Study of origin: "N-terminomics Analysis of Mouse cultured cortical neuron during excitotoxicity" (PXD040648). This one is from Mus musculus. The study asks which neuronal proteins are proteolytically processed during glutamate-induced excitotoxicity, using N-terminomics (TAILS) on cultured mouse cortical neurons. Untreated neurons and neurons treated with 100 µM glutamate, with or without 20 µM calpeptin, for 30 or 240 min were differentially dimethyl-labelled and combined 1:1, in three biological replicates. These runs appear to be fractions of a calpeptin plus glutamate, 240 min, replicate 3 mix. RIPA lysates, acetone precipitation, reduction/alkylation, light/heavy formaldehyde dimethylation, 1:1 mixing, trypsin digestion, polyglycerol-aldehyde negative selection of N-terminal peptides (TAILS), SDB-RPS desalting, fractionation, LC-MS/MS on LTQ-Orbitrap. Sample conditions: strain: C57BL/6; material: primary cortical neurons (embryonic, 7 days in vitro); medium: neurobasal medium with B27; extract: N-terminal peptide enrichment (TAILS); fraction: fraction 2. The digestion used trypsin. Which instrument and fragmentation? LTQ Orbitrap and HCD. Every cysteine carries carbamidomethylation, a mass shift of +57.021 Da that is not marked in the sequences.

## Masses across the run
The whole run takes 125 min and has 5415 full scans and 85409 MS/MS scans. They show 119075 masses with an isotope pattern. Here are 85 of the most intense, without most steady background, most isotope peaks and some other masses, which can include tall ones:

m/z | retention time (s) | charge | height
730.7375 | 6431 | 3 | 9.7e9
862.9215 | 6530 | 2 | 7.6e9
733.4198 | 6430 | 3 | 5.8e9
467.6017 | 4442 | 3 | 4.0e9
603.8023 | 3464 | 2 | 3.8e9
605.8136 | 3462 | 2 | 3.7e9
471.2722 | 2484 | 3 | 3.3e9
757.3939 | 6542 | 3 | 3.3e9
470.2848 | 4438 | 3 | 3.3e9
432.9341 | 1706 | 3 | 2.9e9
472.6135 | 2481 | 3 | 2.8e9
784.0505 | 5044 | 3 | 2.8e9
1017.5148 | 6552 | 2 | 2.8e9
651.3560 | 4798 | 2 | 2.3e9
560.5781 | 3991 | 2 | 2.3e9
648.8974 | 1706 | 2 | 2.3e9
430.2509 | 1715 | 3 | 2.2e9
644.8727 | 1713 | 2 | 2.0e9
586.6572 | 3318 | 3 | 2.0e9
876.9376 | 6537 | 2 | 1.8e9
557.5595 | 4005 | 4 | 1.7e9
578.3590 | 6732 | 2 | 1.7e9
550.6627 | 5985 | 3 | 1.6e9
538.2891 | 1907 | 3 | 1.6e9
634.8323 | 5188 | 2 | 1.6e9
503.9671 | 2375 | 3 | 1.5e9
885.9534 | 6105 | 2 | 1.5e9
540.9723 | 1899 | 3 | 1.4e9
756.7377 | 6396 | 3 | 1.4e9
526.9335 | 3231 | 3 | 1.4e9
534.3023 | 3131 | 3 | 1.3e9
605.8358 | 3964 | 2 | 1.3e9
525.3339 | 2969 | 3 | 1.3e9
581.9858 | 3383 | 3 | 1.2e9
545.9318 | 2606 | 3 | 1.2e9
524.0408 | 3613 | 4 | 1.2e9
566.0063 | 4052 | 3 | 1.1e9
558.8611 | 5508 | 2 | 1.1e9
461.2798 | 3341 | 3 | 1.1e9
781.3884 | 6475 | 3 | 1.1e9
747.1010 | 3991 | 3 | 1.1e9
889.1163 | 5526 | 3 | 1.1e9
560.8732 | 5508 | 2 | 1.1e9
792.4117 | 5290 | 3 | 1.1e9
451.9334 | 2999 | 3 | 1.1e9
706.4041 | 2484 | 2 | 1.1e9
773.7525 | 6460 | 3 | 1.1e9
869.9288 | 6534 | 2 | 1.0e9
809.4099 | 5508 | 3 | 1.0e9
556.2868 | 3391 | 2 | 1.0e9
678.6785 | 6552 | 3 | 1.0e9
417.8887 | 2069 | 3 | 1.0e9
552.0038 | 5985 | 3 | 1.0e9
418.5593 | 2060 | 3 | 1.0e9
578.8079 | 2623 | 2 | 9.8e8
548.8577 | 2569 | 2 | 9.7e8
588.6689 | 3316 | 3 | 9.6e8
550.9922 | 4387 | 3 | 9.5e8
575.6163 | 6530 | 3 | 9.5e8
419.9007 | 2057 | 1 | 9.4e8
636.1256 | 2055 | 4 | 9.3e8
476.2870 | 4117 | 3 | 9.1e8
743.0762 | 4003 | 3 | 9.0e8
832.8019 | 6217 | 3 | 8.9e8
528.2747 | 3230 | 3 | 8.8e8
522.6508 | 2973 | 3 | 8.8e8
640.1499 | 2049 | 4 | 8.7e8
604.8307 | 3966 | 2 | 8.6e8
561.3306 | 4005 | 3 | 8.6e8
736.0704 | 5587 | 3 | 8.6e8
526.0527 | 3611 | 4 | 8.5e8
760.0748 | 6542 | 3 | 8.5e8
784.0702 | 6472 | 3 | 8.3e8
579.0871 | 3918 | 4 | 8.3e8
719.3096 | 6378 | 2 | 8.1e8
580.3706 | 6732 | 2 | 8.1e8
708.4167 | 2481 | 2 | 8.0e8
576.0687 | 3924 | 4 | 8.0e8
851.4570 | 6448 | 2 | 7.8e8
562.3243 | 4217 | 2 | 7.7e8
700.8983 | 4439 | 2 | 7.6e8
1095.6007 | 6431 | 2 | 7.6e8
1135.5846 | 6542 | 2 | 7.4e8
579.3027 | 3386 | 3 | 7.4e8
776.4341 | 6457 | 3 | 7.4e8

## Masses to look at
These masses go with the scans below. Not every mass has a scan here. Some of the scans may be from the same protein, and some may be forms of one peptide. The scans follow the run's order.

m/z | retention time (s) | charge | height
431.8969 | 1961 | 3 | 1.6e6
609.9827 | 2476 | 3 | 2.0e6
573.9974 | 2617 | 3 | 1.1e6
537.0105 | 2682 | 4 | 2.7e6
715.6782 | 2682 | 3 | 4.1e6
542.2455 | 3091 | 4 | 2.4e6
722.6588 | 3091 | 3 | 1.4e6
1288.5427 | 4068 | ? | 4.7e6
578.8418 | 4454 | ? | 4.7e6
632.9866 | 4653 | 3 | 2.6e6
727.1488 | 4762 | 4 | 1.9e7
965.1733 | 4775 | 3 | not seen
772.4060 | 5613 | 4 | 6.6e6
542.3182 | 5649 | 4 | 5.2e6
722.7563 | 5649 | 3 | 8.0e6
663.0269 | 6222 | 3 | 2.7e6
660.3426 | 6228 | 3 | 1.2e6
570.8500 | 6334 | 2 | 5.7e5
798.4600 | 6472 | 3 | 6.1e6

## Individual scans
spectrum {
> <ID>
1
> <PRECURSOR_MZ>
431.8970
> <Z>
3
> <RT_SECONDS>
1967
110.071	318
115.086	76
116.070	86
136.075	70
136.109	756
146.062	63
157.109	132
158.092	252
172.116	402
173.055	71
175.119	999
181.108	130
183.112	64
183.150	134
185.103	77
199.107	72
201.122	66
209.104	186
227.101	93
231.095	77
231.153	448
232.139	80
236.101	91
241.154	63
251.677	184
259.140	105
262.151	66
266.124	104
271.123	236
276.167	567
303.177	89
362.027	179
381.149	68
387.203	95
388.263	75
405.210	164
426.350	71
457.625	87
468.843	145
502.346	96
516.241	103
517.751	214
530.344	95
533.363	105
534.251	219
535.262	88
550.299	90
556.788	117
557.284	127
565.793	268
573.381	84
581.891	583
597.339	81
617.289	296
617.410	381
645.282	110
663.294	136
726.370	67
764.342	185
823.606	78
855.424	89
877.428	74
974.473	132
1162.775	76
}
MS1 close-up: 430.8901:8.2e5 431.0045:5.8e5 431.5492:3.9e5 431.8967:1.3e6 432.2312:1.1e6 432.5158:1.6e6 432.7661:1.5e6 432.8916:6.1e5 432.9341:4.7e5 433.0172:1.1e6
Labelled peaks: 175.119 -> y1; 276.167 -> y2; 405.210 -> y3; 534.251 -> y4; 663.294 -> y5; 764.342 -> y6; 877.428 -> y7; 974.473 -> y8; 565.793 -> y9^2; 530.344 -> b4; 157.109 -> y1-H2O; 158.092 -> y1-NH3; 259.140 -> y2-NH3; 387.203 -> y3-H2O; 516.241 -> y4-H2O; 645.282 -> y5-H2O; 556.788 -> y9-H2O^2; 557.284 -> y9-NH3^2; 303.177 -> b2-NH3; 136.109 -> a1; 502.346 -> a4; 231.095 -> internal TE
Match: [Dimethyl:2H(4)]-MRPLTEEETR (90%)
Source protein: 60S ribosome subunit biogenesis protein NIP7 homolog (Nip7, Q9CXK8)

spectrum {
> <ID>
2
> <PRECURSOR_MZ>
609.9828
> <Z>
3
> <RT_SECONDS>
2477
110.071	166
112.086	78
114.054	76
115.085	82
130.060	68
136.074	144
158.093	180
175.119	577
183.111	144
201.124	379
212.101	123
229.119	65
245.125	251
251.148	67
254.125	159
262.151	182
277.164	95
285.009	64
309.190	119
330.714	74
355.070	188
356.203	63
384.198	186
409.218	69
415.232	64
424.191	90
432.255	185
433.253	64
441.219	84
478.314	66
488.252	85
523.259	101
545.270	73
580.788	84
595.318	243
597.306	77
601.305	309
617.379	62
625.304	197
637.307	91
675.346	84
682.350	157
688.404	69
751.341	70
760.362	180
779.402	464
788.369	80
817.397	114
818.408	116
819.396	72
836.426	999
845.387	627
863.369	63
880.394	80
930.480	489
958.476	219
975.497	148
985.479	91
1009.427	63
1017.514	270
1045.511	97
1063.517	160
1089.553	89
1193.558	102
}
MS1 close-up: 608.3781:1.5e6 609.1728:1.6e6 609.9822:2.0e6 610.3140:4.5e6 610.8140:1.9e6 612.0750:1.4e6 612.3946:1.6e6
Labelled peaks: 175.119 -> y1; 262.151 -> y2; 409.218 -> y3; 523.259 -> y4; 637.307 -> y5; 751.341 -> y6; 880.394 -> y7; 1009.427 -> y8; 1193.558 -> y10; 675.346 -> y11^2; 229.119 -> b2; 158.093 -> y1-NH3; 245.125 -> y2-NH3; 863.369 -> y7-NH3; 617.379 -> b5-H2O; 309.190 -> b5-H2O^2; 688.404 -> b6-H2O; 818.408 -> b14-H2O^2; 201.124 -> a2; 478.314 -> internal LHK[Dimethyl]A; 110.071 -> imm(H); 112.086 -> imm(R-NH3)
Match: EVLHK[Dimethyl]ALEENNNFSR (90%)
Source protein: Stathmin-3 (Stmn3, O70166)

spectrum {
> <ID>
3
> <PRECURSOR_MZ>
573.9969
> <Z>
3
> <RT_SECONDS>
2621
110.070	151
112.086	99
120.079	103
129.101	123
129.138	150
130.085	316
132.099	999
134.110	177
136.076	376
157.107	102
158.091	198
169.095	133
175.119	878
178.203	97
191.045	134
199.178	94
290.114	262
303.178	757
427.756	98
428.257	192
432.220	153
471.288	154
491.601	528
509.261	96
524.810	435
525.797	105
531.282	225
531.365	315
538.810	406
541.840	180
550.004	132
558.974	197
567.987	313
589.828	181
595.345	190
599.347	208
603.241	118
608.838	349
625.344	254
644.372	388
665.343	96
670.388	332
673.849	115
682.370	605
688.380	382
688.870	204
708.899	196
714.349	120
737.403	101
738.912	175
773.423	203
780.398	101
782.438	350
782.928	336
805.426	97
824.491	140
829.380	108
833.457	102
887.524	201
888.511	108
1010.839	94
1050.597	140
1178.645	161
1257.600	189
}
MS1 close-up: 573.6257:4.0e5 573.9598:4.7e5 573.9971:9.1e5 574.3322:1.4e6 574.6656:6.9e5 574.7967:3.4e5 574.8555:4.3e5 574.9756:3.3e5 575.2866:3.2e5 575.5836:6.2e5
Labelled peaks: 175.119 -> y1; 432.220 -> y3; 531.282 -> y4; 644.372 -> y5; 887.524 -> y7; 1050.597 -> y8; 525.797 -> y8^2; 1178.645 -> y10; 589.828 -> y10^2; 625.344 -> y11^2; 682.370 -> y12^2; 738.912 -> y13^2; 782.438 -> y14^2; 471.288 -> b4; 599.347 -> b6; 670.388 -> b7; 833.457 -> b8; 538.810 -> b10^2; 595.345 -> b11^2; 773.423 -> b14^2; 157.107 -> y1-H2O; 158.091 -> y1-NH3; 673.849 -> y12-NH3^2; 129.138 -> a1; 567.987 -> parent-H2O^3; 112.086 -> imm(R-NH3); 136.076 -> imm(Y)
Match: K[Dimethyl]SLNAGAYSK[Dimethyl]LVQER (85%)
Source protein: Palmitoyl-protein thioesterase 1 (Ppt1, O88531)

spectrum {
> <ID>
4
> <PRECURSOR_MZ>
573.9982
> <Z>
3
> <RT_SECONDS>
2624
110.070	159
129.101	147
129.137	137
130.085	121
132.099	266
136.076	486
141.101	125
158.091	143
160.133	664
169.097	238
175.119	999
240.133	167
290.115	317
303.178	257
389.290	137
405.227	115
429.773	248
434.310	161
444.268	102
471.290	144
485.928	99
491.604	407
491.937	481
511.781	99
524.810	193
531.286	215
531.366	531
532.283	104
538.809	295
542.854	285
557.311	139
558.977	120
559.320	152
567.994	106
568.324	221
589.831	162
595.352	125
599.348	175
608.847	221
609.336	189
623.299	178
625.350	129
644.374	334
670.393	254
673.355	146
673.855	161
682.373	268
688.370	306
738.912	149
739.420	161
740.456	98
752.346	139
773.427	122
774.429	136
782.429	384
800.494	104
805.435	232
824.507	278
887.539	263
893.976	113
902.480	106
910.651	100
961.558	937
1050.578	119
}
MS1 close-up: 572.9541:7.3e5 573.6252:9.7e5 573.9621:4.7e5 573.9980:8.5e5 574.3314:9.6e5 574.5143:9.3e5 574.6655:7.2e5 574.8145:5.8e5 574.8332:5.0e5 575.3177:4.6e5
The same precursor as scan 3 and at about the same time. Shared peaks include that scan's y5, y7, y8, y10^2, y11^2, y12^2, y13^2 and y14^2.
Labelled peaks: 175.119 -> y1; 531.286 -> y4; 644.374 -> y5; 800.494 -> y6; 887.539 -> y7; 444.268 -> y7^2; 1050.578 -> y8; 589.831 -> y10^2; 625.350 -> y11^2; 682.373 -> y12^2; 738.912 -> y13^2; 782.429 -> y14^2; 471.290 -> b4; 599.348 -> b6; 670.393 -> b7; 538.809 -> b10^2; 595.352 -> b11^2; 773.427 -> b14^2; 158.091 -> y1-NH3; 673.355 -> y12-H2O^2; 673.855 -> y12-NH3^2; 902.480 -> b9-H2O; 129.137 -> a1; 567.994 -> parent-H2O^3; 568.324 -> parent-NH3^3; 136.076 -> imm(Y); 739.420 -> y13^2 13C
Match: K[Dimethyl]SLNAGAYSK[Dimethyl]LVQER (85%)
Source protein: Palmitoyl-protein thioesterase 1 (Ppt1, O88531)

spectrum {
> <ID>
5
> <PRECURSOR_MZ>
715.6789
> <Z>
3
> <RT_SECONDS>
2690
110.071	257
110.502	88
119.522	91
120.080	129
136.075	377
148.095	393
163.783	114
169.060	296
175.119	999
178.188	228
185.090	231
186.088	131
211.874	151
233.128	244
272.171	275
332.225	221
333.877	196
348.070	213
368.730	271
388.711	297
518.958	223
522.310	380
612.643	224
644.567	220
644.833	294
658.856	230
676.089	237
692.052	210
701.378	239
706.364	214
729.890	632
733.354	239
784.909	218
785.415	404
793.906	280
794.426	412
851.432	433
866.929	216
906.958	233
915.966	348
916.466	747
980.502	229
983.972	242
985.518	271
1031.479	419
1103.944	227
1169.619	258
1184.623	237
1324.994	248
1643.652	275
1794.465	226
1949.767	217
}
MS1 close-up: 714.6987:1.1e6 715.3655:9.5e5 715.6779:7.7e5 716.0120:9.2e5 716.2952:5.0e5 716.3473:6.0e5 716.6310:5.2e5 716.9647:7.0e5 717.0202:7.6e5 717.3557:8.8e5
Labelled peaks: 175.119 -> y1; 522.310 -> y4; 916.466 -> y8; 1031.479 -> y9; 644.833 -> y11^2; 701.378 -> y12^2; 729.890 -> y13^2; 793.906 -> y14^2; 851.432 -> y15^2; 915.966 -> y16^2; 1169.619 -> y10-H2O; 784.909 -> y14-H2O^2; 785.415 -> y14-NH3^2; 906.958 -> y16-H2O^2; 169.060 -> b2-H2O; 185.090 -> internal SP; 186.088 -> internal GQ; 110.071 -> imm(H); 136.075 -> imm(Y)
Match: EGQEDQGLTK[Dimethyl]DYGSSPLHR (90%)
Source protein: Polypyrimidine tract-binding protein 1 (Ptbp1, P17225)

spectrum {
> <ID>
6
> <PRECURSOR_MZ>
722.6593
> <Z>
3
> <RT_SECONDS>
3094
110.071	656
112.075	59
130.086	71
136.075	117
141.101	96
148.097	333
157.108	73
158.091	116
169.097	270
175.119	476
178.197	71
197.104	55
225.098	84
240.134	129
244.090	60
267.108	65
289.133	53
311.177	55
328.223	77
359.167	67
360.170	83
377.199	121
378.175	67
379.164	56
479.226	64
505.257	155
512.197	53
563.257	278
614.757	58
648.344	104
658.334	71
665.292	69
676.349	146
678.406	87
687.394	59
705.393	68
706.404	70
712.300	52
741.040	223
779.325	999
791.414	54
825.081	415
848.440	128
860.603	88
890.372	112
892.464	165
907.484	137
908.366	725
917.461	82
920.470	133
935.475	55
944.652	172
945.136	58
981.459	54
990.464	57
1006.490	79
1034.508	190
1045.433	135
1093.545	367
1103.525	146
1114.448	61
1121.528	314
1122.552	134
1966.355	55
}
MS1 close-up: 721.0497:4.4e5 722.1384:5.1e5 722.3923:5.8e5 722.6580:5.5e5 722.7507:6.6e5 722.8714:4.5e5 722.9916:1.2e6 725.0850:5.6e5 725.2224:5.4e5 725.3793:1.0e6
Labelled peaks: 175.119 -> y1; 377.199 -> y3; 505.257 -> y5; 665.292 -> y6; 779.325 -> y8; 908.366 -> y9; 1045.433 -> y10; 990.464 -> y18^2; 244.090 -> b3; 563.257 -> b5; 676.349 -> b6; 920.470 -> b8; 1034.508 -> b9; 1121.528 -> b10; 157.108 -> y1-H2O; 158.091 -> y1-NH3; 289.133 -> y2-NH3; 360.170 -> y3-NH3; 890.372 -> y9-H2O; 1114.448 -> y11-H2O; 614.757 -> y12-H2O^2; 981.459 -> y18-H2O^2; 658.334 -> b6-H2O; 1103.525 -> b10-H2O; 648.344 -> a6; 892.464 -> a8; 1093.545 -> a10; 197.104 -> internal SH-CO; 225.098 -> internal SH; 267.108 -> internal HE; 110.071 -> imm(H); 136.075 -> imm(Y)
Match: ADGYRIPFNSHEGGCGAAMR (99%)
Source protein: ADP-ribosylhydrolase ARH1 (Adprh, P54923)

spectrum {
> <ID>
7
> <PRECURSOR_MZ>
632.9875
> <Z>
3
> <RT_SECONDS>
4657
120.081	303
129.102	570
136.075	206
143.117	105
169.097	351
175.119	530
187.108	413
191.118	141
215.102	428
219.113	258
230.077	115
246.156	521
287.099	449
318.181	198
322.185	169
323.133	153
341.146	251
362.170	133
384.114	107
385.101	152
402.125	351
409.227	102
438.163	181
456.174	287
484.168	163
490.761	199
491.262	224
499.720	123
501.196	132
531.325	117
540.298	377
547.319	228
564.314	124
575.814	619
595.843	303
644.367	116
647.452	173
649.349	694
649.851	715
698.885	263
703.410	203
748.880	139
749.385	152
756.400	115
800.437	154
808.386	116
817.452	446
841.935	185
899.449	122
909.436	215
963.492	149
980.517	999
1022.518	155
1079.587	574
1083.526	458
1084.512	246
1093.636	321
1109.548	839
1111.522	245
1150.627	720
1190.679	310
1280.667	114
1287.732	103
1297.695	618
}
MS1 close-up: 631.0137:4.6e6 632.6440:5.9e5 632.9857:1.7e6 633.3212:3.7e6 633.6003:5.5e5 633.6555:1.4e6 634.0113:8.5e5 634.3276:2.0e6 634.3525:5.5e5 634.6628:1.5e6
Labelled peaks: 175.119 -> y1; 246.156 -> y2; 531.325 -> y4; 703.410 -> y6; 817.452 -> y7; 409.227 -> y7^2; 980.517 -> y8; 490.761 -> y8^2; 1079.587 -> y9; 540.298 -> y9^2; 1150.627 -> y10; 575.814 -> y10^2; 1297.695 -> y11; 649.349 -> y11^2; 698.885 -> y12^2; 756.400 -> y13^2; 841.935 -> y15^2; 899.449 -> y16^2; 215.102 -> b2; 501.196 -> b5; 800.437 -> y7-NH3; 963.492 -> y8-NH3; 1280.667 -> y11-NH3; 484.168 -> b5-NH3; 187.108 -> a2; 191.118 -> internal FA-CO; 219.113 -> internal FA; 230.077 -> internal ND; 287.099 -> internal DGN; 318.181 -> internal VFA; 362.170 -> internal DVF; 402.125 -> internal DGND; 120.081 -> imm(F); 136.075 -> imm(Y); 491.262 -> y8^2 13C; 649.851 -> y11^2 13C
Match: VDGNDVFAVYNATK[Dimethyl]EAR (85%)
Source protein: 2-oxoisovalerate dehydrogenase subunit alpha, mitochondrial (Bckdha, P50136)

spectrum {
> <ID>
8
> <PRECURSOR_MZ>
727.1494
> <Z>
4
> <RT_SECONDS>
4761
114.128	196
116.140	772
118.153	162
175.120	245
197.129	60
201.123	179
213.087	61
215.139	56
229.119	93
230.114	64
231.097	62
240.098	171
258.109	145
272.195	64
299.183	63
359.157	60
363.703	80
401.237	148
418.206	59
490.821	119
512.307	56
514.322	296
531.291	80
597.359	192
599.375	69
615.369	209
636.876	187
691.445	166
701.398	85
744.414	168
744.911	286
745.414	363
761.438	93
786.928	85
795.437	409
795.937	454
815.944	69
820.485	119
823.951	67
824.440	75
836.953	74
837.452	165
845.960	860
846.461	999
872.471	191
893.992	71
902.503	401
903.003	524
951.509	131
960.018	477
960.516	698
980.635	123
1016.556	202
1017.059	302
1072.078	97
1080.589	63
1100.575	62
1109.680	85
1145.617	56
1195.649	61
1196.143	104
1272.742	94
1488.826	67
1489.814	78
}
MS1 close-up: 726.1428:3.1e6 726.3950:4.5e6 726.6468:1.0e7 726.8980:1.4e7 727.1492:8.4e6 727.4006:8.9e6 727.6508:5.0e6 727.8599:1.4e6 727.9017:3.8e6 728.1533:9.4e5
Labelled peaks: 175.120 -> y1; 418.206 -> y3; 531.291 -> y4; 691.445 -> y5; 820.485 -> y6; 980.635 -> y7; 490.821 -> y7^2; 1109.680 -> y8; 1272.742 -> y9; 636.876 -> y9^2; 701.398 -> y10^2; 1488.826 -> y11; 744.911 -> y11^2; 795.437 -> y12^2; 845.960 -> y13^2; 902.503 -> y14^2; 960.018 -> y15^2; 1016.556 -> y16^2; 1080.589 -> y17^2; 786.928 -> y12-NH3^2; 836.953 -> y13-H2O^2; 837.452 -> y13-NH3^2; 893.992 -> y14-NH3^2; 951.509 -> y15-NH3^2; 1072.078 -> y17-NH3^2; 599.375 -> b5-H2O; 118.153 -> a1; 197.129 -> internal IT-H2O; 201.123 -> internal LD-CO; 213.087 -> internal TE-H2O; 215.139 -> internal IT; 229.119 -> internal LD; 230.114 -> internal QE-CO; 231.097 -> internal TE; 240.098 -> internal QE-H2O; 258.109 -> internal QE; 359.157 -> internal TEQ; 745.414 -> y11^2 13C; 795.937 -> y12^2 13C; 846.461 -> y13^2 13C; 903.003 -> y14^2 13C; 960.516 -> y15^2 13C; 1017.059 -> y16^2 13C
Match: [Dimethyl:2H(4)]-IQEITEQLDITTSEYEK[Dimethyl:2H(4)]EK[Dimethyl:2H(4)]LNER (90%)
Source protein: 60 kDa heat shock protein, mitochondrial (Hspd1, P63038)

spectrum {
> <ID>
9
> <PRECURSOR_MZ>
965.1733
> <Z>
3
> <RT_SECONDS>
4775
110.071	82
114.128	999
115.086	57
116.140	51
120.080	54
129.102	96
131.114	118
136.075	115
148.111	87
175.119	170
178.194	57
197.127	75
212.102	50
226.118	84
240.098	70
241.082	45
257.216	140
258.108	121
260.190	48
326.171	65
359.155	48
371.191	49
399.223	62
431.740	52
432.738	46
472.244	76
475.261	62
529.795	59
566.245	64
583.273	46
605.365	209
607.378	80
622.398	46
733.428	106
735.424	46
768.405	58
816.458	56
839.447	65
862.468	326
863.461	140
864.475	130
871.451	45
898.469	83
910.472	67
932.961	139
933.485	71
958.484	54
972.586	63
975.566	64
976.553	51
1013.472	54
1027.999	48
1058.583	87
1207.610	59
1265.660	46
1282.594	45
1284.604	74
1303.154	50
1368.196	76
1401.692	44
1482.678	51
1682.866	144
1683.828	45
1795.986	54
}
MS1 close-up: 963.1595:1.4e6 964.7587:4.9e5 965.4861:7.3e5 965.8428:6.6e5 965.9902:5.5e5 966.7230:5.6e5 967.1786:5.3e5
Labelled peaks: 175.119 -> y1; 816.458 -> y6; 972.586 -> y7; 1682.866 -> y13; 898.469 -> y14^2; 399.223 -> b3; 1368.196 -> y22-NH3^2; 114.128 -> a1; 359.155 -> internal TEQ; 371.191 -> internal QEI; 472.244 -> internal QEIT; 136.075 -> imm(Y)
Match: [Dimethyl]-IQEITEQLDITTSEYEK[Dimethyl]EK[Dimethyl]LNER (40%)
Source protein: 60 kDa heat shock protein, mitochondrial (Hspd1, P63038), if the peptide is right

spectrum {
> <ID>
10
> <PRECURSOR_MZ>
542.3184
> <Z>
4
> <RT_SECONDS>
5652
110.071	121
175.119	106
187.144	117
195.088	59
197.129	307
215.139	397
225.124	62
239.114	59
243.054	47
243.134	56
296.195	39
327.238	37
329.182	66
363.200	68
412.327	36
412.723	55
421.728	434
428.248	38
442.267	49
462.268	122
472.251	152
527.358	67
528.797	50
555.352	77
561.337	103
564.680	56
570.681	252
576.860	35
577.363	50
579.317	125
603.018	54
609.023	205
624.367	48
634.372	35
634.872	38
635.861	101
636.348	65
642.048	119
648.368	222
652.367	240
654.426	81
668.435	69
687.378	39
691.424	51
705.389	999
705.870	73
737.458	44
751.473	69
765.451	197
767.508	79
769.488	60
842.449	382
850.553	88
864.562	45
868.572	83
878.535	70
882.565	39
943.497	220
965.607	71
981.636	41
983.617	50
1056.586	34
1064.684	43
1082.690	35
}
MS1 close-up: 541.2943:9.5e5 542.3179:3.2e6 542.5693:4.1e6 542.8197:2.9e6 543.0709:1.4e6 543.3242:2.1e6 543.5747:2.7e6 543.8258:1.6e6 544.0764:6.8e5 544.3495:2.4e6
Labelled peaks: 175.119 -> y1; 363.200 -> y3; 462.268 -> y4; 561.337 -> y5; 648.368 -> y6; 705.389 -> y7; 842.449 -> y8; 421.728 -> y8^2; 943.497 -> y9; 472.251 -> y9^2; 1056.586 -> y10; 528.797 -> y10^2; 579.317 -> y11^2; 635.861 -> y12^2; 570.681 -> y16^3; 609.023 -> y17^3; 642.048 -> y18^3; 243.134 -> b2; 687.378 -> y7-H2O; 412.723 -> y8-H2O^2; 225.124 -> b2-H2O; 652.367 -> b6-H2O; 765.451 -> b7-H2O; 878.535 -> b8-H2O; 215.139 -> a2; 195.088 -> internal HG; 239.114 -> internal TH; 327.238 -> internal GK[Dimethyl]L; 329.182 -> internal DGK[Dimethyl]; 428.248 -> internal VDGK[Dimethyl]; 442.267 -> internal DGK[Dimethyl]L; 110.071 -> imm(H)
Match: ELVDGK[Dimethyl]LILTLTHGSVVSTR (85%)
Source protein: Fatty acid-binding protein, heart (Fabp3, P11404)

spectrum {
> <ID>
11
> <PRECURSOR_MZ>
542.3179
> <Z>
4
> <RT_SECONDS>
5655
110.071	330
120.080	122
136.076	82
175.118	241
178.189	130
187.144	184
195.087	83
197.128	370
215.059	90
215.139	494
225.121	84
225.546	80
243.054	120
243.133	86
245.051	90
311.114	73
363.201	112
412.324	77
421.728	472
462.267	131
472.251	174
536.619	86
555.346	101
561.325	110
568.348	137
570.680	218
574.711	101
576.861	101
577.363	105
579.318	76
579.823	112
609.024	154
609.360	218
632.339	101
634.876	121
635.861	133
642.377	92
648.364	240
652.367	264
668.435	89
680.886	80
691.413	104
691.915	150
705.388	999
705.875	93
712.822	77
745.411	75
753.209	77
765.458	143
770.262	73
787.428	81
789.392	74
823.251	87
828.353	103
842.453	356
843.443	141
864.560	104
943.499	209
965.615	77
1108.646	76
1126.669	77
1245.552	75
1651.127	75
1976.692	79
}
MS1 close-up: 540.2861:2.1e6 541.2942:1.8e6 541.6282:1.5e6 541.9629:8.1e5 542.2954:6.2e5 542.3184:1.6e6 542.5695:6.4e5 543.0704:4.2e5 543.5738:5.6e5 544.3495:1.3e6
Labelled peaks: no assignments
Match: unidentified

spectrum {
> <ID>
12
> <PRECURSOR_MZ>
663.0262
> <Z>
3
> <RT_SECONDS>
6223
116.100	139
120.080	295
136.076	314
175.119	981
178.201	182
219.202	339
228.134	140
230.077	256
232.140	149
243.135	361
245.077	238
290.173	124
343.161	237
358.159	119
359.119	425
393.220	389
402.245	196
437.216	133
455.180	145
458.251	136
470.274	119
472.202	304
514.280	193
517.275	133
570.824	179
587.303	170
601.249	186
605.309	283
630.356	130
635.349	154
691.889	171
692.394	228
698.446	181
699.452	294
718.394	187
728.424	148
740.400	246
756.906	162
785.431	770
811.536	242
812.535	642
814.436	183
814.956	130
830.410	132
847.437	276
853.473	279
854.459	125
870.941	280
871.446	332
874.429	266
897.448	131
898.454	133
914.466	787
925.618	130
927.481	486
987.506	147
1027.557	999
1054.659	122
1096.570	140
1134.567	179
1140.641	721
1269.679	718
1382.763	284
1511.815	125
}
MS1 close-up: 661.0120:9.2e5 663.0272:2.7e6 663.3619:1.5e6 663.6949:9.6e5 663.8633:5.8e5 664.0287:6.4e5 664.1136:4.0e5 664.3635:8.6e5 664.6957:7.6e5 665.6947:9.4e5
Labelled peaks: 175.119 -> y1; 437.216 -> y3; 785.431 -> y6; 393.220 -> y6^2; 914.466 -> y7; 1027.557 -> y8; 514.280 -> y8^2; 1140.641 -> y9; 570.824 -> y9^2; 1269.679 -> y10; 635.349 -> y10^2; 1382.763 -> y11; 691.889 -> y11^2; 1511.815 -> y12; 870.941 -> y14^2; 927.481 -> y15^2; 605.309 -> b5; 718.394 -> b6; 847.437 -> b7; 897.448 -> y7-NH3; 458.251 -> b4-H2O; 587.303 -> b5-H2O; 830.410 -> b7-NH3; 219.202 -> a2; 228.134 -> internal LN; 230.077 -> internal ND; 243.135 -> internal EL; 245.077 -> internal DE; 343.161 -> internal LND; 358.159 -> internal DEL; 359.119 -> internal NDE; 472.202 -> internal LNDE; 120.080 -> imm(F); 692.394 -> y11^2 13C; 871.446 -> y14^2 13C; 898.454 -> y7-NH3 13C
Match: [Dimethyl:2H(4)]-TLNDELEIIEGMK[Dimethyl:2H(4)]FDR (90%)
Source protein: 60 kDa heat shock protein, mitochondrial (Hspd1, P63038)

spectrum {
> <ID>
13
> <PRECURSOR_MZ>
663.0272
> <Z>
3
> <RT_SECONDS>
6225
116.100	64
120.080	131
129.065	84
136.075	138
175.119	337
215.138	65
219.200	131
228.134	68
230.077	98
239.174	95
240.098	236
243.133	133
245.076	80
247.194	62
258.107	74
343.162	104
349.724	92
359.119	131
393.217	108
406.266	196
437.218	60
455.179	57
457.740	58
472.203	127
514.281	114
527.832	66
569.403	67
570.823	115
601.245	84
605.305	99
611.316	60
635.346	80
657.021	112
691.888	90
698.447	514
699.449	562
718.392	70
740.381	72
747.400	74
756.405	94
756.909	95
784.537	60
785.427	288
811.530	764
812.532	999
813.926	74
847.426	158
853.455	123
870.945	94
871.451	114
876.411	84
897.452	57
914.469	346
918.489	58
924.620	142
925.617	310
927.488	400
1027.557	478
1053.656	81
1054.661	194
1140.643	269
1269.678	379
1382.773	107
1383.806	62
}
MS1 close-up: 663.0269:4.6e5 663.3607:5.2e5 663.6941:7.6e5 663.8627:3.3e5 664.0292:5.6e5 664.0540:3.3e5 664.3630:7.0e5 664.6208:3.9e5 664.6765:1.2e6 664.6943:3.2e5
Same precursor as scan 12 and at about the same time. Recurring here: that scan's y9, y9^2, y10, y10^2, y11, y11^2, y14^2 and y15^2.
Labelled peaks: 175.119 -> y1; 437.218 -> y3; 785.427 -> y6; 393.217 -> y6^2; 914.469 -> y7; 457.740 -> y7^2; 1027.557 -> y8; 514.281 -> y8^2; 1140.643 -> y9; 570.823 -> y9^2; 1269.678 -> y10; 635.346 -> y10^2; 1382.773 -> y11; 691.888 -> y11^2; 756.405 -> y12^2; 813.926 -> y13^2; 870.945 -> y14^2; 927.488 -> y15^2; 247.194 -> b2; 605.305 -> b5; 718.392 -> b6; 847.426 -> b7; 897.452 -> y7-NH3; 747.400 -> y12-H2O^2; 918.489 -> y15-H2O^2; 219.200 -> a2; 657.021 -> parent-H2O^3; 215.138 -> internal EL-CO; 228.134 -> internal LN; 230.077 -> internal ND; 243.133 -> internal EL; 245.076 -> internal DE; 343.162 -> internal LND; 359.119 -> internal NDE; 472.203 -> internal LNDE; 120.080 -> imm(F); 756.909 -> y12^2 13C; 871.451 -> y14^2 13C
Match: [Dimethyl:2H(4)]-TLNDELEIIEGMK[Dimethyl:2H(4)]FDR (90%)
Source protein: 60 kDa heat shock protein, mitochondrial (Hspd1, P63038)

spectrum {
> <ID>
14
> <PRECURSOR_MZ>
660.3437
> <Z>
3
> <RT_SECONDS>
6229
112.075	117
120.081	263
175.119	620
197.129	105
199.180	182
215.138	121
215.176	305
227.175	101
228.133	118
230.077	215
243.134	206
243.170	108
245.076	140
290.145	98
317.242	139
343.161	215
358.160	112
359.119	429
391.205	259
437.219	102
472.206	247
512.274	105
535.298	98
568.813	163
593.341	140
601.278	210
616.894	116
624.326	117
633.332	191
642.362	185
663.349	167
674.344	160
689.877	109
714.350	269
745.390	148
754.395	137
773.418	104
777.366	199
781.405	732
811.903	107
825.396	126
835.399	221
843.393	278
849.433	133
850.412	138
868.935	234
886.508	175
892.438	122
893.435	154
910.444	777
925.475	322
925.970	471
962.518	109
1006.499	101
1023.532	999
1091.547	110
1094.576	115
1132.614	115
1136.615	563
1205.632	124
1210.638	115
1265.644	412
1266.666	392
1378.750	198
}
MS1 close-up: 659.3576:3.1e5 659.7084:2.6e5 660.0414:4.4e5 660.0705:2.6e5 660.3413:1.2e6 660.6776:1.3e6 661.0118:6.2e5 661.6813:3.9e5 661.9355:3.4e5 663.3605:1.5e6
Labelled peaks: 175.119 -> y1; 290.145 -> y2; 437.219 -> y3; 593.341 -> y4; 781.405 -> y6; 391.205 -> y6^2; 910.444 -> y7; 1023.532 -> y8; 512.274 -> y8^2; 1136.615 -> y9; 568.813 -> y9^2; 1265.644 -> y10; 633.332 -> y10^2; 1378.750 -> y11; 689.877 -> y11^2; 754.395 -> y12^2; 811.903 -> y13^2; 868.935 -> y14^2; 925.475 -> y15^2; 243.170 -> b2; 601.278 -> b5; 892.438 -> y7-H2O; 893.435 -> y7-NH3; 1006.499 -> y8-NH3; 624.326 -> y10-H2O^2; 745.390 -> y12-H2O^2; 825.396 -> b7-H2O; 215.176 -> a2; 199.180 -> internal II-CO; 215.138 -> internal EL-CO; 227.175 -> internal II; 228.133 -> internal LN; 230.077 -> internal ND; 243.134 -> internal EL; 245.076 -> internal DE; 343.161 -> internal LND; 358.160 -> internal DEL; 359.119 -> internal NDE; 472.206 -> internal LNDE; 120.081 -> imm(F); 925.970 -> y15^2 13C
Match: [Dimethyl]-TLNDELEIIEGMK[Dimethyl]FDR (90%)
Source protein: 60 kDa heat shock protein, mitochondrial (Hspd1, P63038)

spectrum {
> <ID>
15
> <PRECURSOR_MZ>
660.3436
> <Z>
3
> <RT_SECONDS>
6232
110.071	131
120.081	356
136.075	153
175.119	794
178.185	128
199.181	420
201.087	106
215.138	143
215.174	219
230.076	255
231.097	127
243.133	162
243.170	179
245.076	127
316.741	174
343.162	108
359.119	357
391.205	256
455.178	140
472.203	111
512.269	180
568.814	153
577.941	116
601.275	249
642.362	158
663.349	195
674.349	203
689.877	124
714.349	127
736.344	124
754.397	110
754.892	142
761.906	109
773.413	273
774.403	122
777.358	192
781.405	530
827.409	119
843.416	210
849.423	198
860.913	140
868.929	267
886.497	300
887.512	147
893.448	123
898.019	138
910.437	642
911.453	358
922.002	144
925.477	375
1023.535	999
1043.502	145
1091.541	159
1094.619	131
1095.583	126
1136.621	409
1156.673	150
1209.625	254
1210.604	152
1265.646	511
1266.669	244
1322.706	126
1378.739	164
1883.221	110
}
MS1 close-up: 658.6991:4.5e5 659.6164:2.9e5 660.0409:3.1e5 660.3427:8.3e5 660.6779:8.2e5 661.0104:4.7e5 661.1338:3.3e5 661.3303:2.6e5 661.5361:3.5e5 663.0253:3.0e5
Same precursor as scan 14 and at about the same time. The peaks in common include scan 14's y9, y9^2, y10, y11, y11^2, y12^2, y14^2 and y15^2.
Labelled peaks: 175.119 -> y1; 781.405 -> y6; 391.205 -> y6^2; 910.437 -> y7; 1023.535 -> y8; 512.269 -> y8^2; 1136.621 -> y9; 568.814 -> y9^2; 1265.646 -> y10; 1378.739 -> y11; 689.877 -> y11^2; 754.397 -> y12^2; 868.929 -> y14^2; 925.477 -> y15^2; 243.170 -> b2; 601.275 -> b5; 843.416 -> b7; 215.174 -> a2; 215.138 -> internal EL-CO; 230.076 -> internal ND; 243.133 -> internal EL; 245.076 -> internal DE; 343.162 -> internal LND; 359.119 -> internal NDE; 472.203 -> internal LNDE; 120.081 -> imm(F); 754.892 -> y12^2 13C
Match: [Dimethyl]-TLNDELEIIEGMK[Dimethyl]FDR (90%)
Source protein: 60 kDa heat shock protein, mitochondrial (Hspd1, P63038)

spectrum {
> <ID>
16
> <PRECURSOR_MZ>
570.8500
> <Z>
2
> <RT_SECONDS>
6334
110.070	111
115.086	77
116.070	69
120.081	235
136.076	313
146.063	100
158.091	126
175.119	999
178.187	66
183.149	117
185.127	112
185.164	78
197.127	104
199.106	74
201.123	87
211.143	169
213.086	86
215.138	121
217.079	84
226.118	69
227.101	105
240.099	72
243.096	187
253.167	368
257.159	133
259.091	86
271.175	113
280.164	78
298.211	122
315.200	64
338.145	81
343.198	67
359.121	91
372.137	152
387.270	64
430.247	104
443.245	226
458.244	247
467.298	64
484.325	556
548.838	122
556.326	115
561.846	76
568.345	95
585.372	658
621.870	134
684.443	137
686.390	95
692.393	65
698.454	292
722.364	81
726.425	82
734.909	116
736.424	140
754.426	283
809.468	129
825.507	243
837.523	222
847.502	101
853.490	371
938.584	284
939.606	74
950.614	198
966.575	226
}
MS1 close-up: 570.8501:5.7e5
Labelled peaks: 175.119 -> y1; 387.270 -> y3; 585.372 -> y5; 698.454 -> y6; 484.325 -> y8^2; 443.245 -> b3; 556.326 -> b4; 754.426 -> b6; 853.490 -> b7; 966.575 -> b8; 158.091 -> y1-NH3; 271.175 -> y2-NH3; 568.345 -> y5-NH3; 837.523 -> y7-NH3; 950.614 -> y8-NH3; 736.424 -> b6-H2O; 146.063 -> a1; 938.584 -> a8; 561.846 -> parent-H2O^2; 183.149 -> internal LP-CO; 199.106 -> internal PT; 201.123 -> internal TV; 211.143 -> internal LP
Match: [Acetyl]-MLRLPTVLR (99%)
Source protein: 60 kDa heat shock protein, mitochondrial (Hspd1, P63038)

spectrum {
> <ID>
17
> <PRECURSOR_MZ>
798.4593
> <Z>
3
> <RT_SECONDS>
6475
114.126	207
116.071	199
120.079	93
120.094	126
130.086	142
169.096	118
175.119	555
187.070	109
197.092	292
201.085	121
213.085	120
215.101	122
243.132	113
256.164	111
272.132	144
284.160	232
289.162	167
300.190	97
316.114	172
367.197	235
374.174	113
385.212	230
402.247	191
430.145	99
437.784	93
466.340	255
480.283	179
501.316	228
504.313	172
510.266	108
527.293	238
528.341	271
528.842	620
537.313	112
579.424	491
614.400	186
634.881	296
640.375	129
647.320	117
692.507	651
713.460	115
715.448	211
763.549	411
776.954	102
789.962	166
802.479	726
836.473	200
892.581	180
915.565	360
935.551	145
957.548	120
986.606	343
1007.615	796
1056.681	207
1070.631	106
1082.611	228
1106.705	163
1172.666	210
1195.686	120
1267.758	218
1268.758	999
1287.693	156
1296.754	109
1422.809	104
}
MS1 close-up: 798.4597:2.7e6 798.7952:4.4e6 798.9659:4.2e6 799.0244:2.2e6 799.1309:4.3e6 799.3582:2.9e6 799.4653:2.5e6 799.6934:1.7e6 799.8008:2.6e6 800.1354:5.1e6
Labelled peaks: 175.119 -> y1; 289.162 -> y2; 402.247 -> y3; 501.316 -> y4; 614.400 -> y5; 715.448 -> y6; 802.479 -> y7; 915.565 -> y8; 986.606 -> y9; 1172.666 -> y11; 1287.693 -> y12; 466.340 -> b4; 579.424 -> b5; 692.507 -> b6; 763.549 -> b7; 892.581 -> b8; 1007.615 -> b9; 504.313 -> b9^2; 187.070 -> internal GE; 316.114 -> internal AED
Match: K[Dimethyl]PLVIIAEDVDGEALSTLVLNR (85%)
Source protein: 60 kDa heat shock protein, mitochondrial (Hspd1, P63038)

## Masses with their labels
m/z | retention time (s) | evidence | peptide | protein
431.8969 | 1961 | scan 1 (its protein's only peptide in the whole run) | [Dimethyl:2H(4)]-MRPLTEEETR | Nip7 (rests on one peptide)
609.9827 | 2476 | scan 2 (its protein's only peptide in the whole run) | EVLHK[Dimethyl]ALEENNNFSR | Stmn3 (rests on one peptide)
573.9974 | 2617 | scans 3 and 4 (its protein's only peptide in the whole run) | K[Dimethyl]SLNAGAYSK[Dimethyl]LVQER | Ppt1 (rests on one peptide)
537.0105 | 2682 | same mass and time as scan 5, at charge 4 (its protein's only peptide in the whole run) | EGQEDQGLTK[Dimethyl]DYGSSPLHR | Ptbp1 (rests on one peptide)
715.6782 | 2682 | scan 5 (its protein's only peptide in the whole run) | EGQEDQGLTK[Dimethyl]DYGSSPLHR | Ptbp1 (rests on one peptide)
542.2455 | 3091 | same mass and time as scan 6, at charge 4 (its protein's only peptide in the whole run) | ADGYRIPFNSHEGGCGAAMR | Adprh (rests on one peptide)
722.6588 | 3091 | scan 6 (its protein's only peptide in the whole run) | ADGYRIPFNSHEGGCGAAMR | Adprh (rests on one peptide)
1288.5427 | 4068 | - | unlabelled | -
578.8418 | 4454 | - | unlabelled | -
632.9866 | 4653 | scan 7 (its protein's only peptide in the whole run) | VDGNDVFAVYNATK[Dimethyl]EAR | Bckdha (rests on one peptide)
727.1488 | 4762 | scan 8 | [Dimethyl:2H(4)]-IQEITEQLDITTSEYEK[Dimethyl:2H(4)]EK[Dimethyl:2H(4)]LNER | Hspd1
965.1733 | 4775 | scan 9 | [Dimethyl]-IQEITEQLDITTSEYEK[Dimethyl]EK[Dimethyl]LNER (only a guess) | Hspd1, if the peptide is right
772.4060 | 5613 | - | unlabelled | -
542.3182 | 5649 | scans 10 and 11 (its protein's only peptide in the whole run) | ELVDGK[Dimethyl]LILTLTHGSVVSTR | Fabp3 (rests on one peptide)
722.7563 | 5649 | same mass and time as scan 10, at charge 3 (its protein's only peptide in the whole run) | ELVDGK[Dimethyl]LILTLTHGSVVSTR | Fabp3 (rests on one peptide)
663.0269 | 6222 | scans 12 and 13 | [Dimethyl:2H(4)]-TLNDELEIIEGMK[Dimethyl:2H(4)]FDR | Hspd1
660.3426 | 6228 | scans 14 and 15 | [Dimethyl]-TLNDELEIIEGMK[Dimethyl]FDR | Hspd1
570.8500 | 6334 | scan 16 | [Acetyl]-MLRLPTVLR | Hspd1
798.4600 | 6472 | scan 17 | K[Dimethyl]PLVIIAEDVDGEALSTLVLNR | Hspd1

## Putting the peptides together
- Scans 8, 12, 13, 14, 15, 16 and 17: 4 peptides of 60 kDa heat shock protein, mitochondrial (Hspd1, P63038). These scans cover residues 1-9, 206-221, 269-290 and 371-393 of its 573 residues. Scan 9 may belong here too.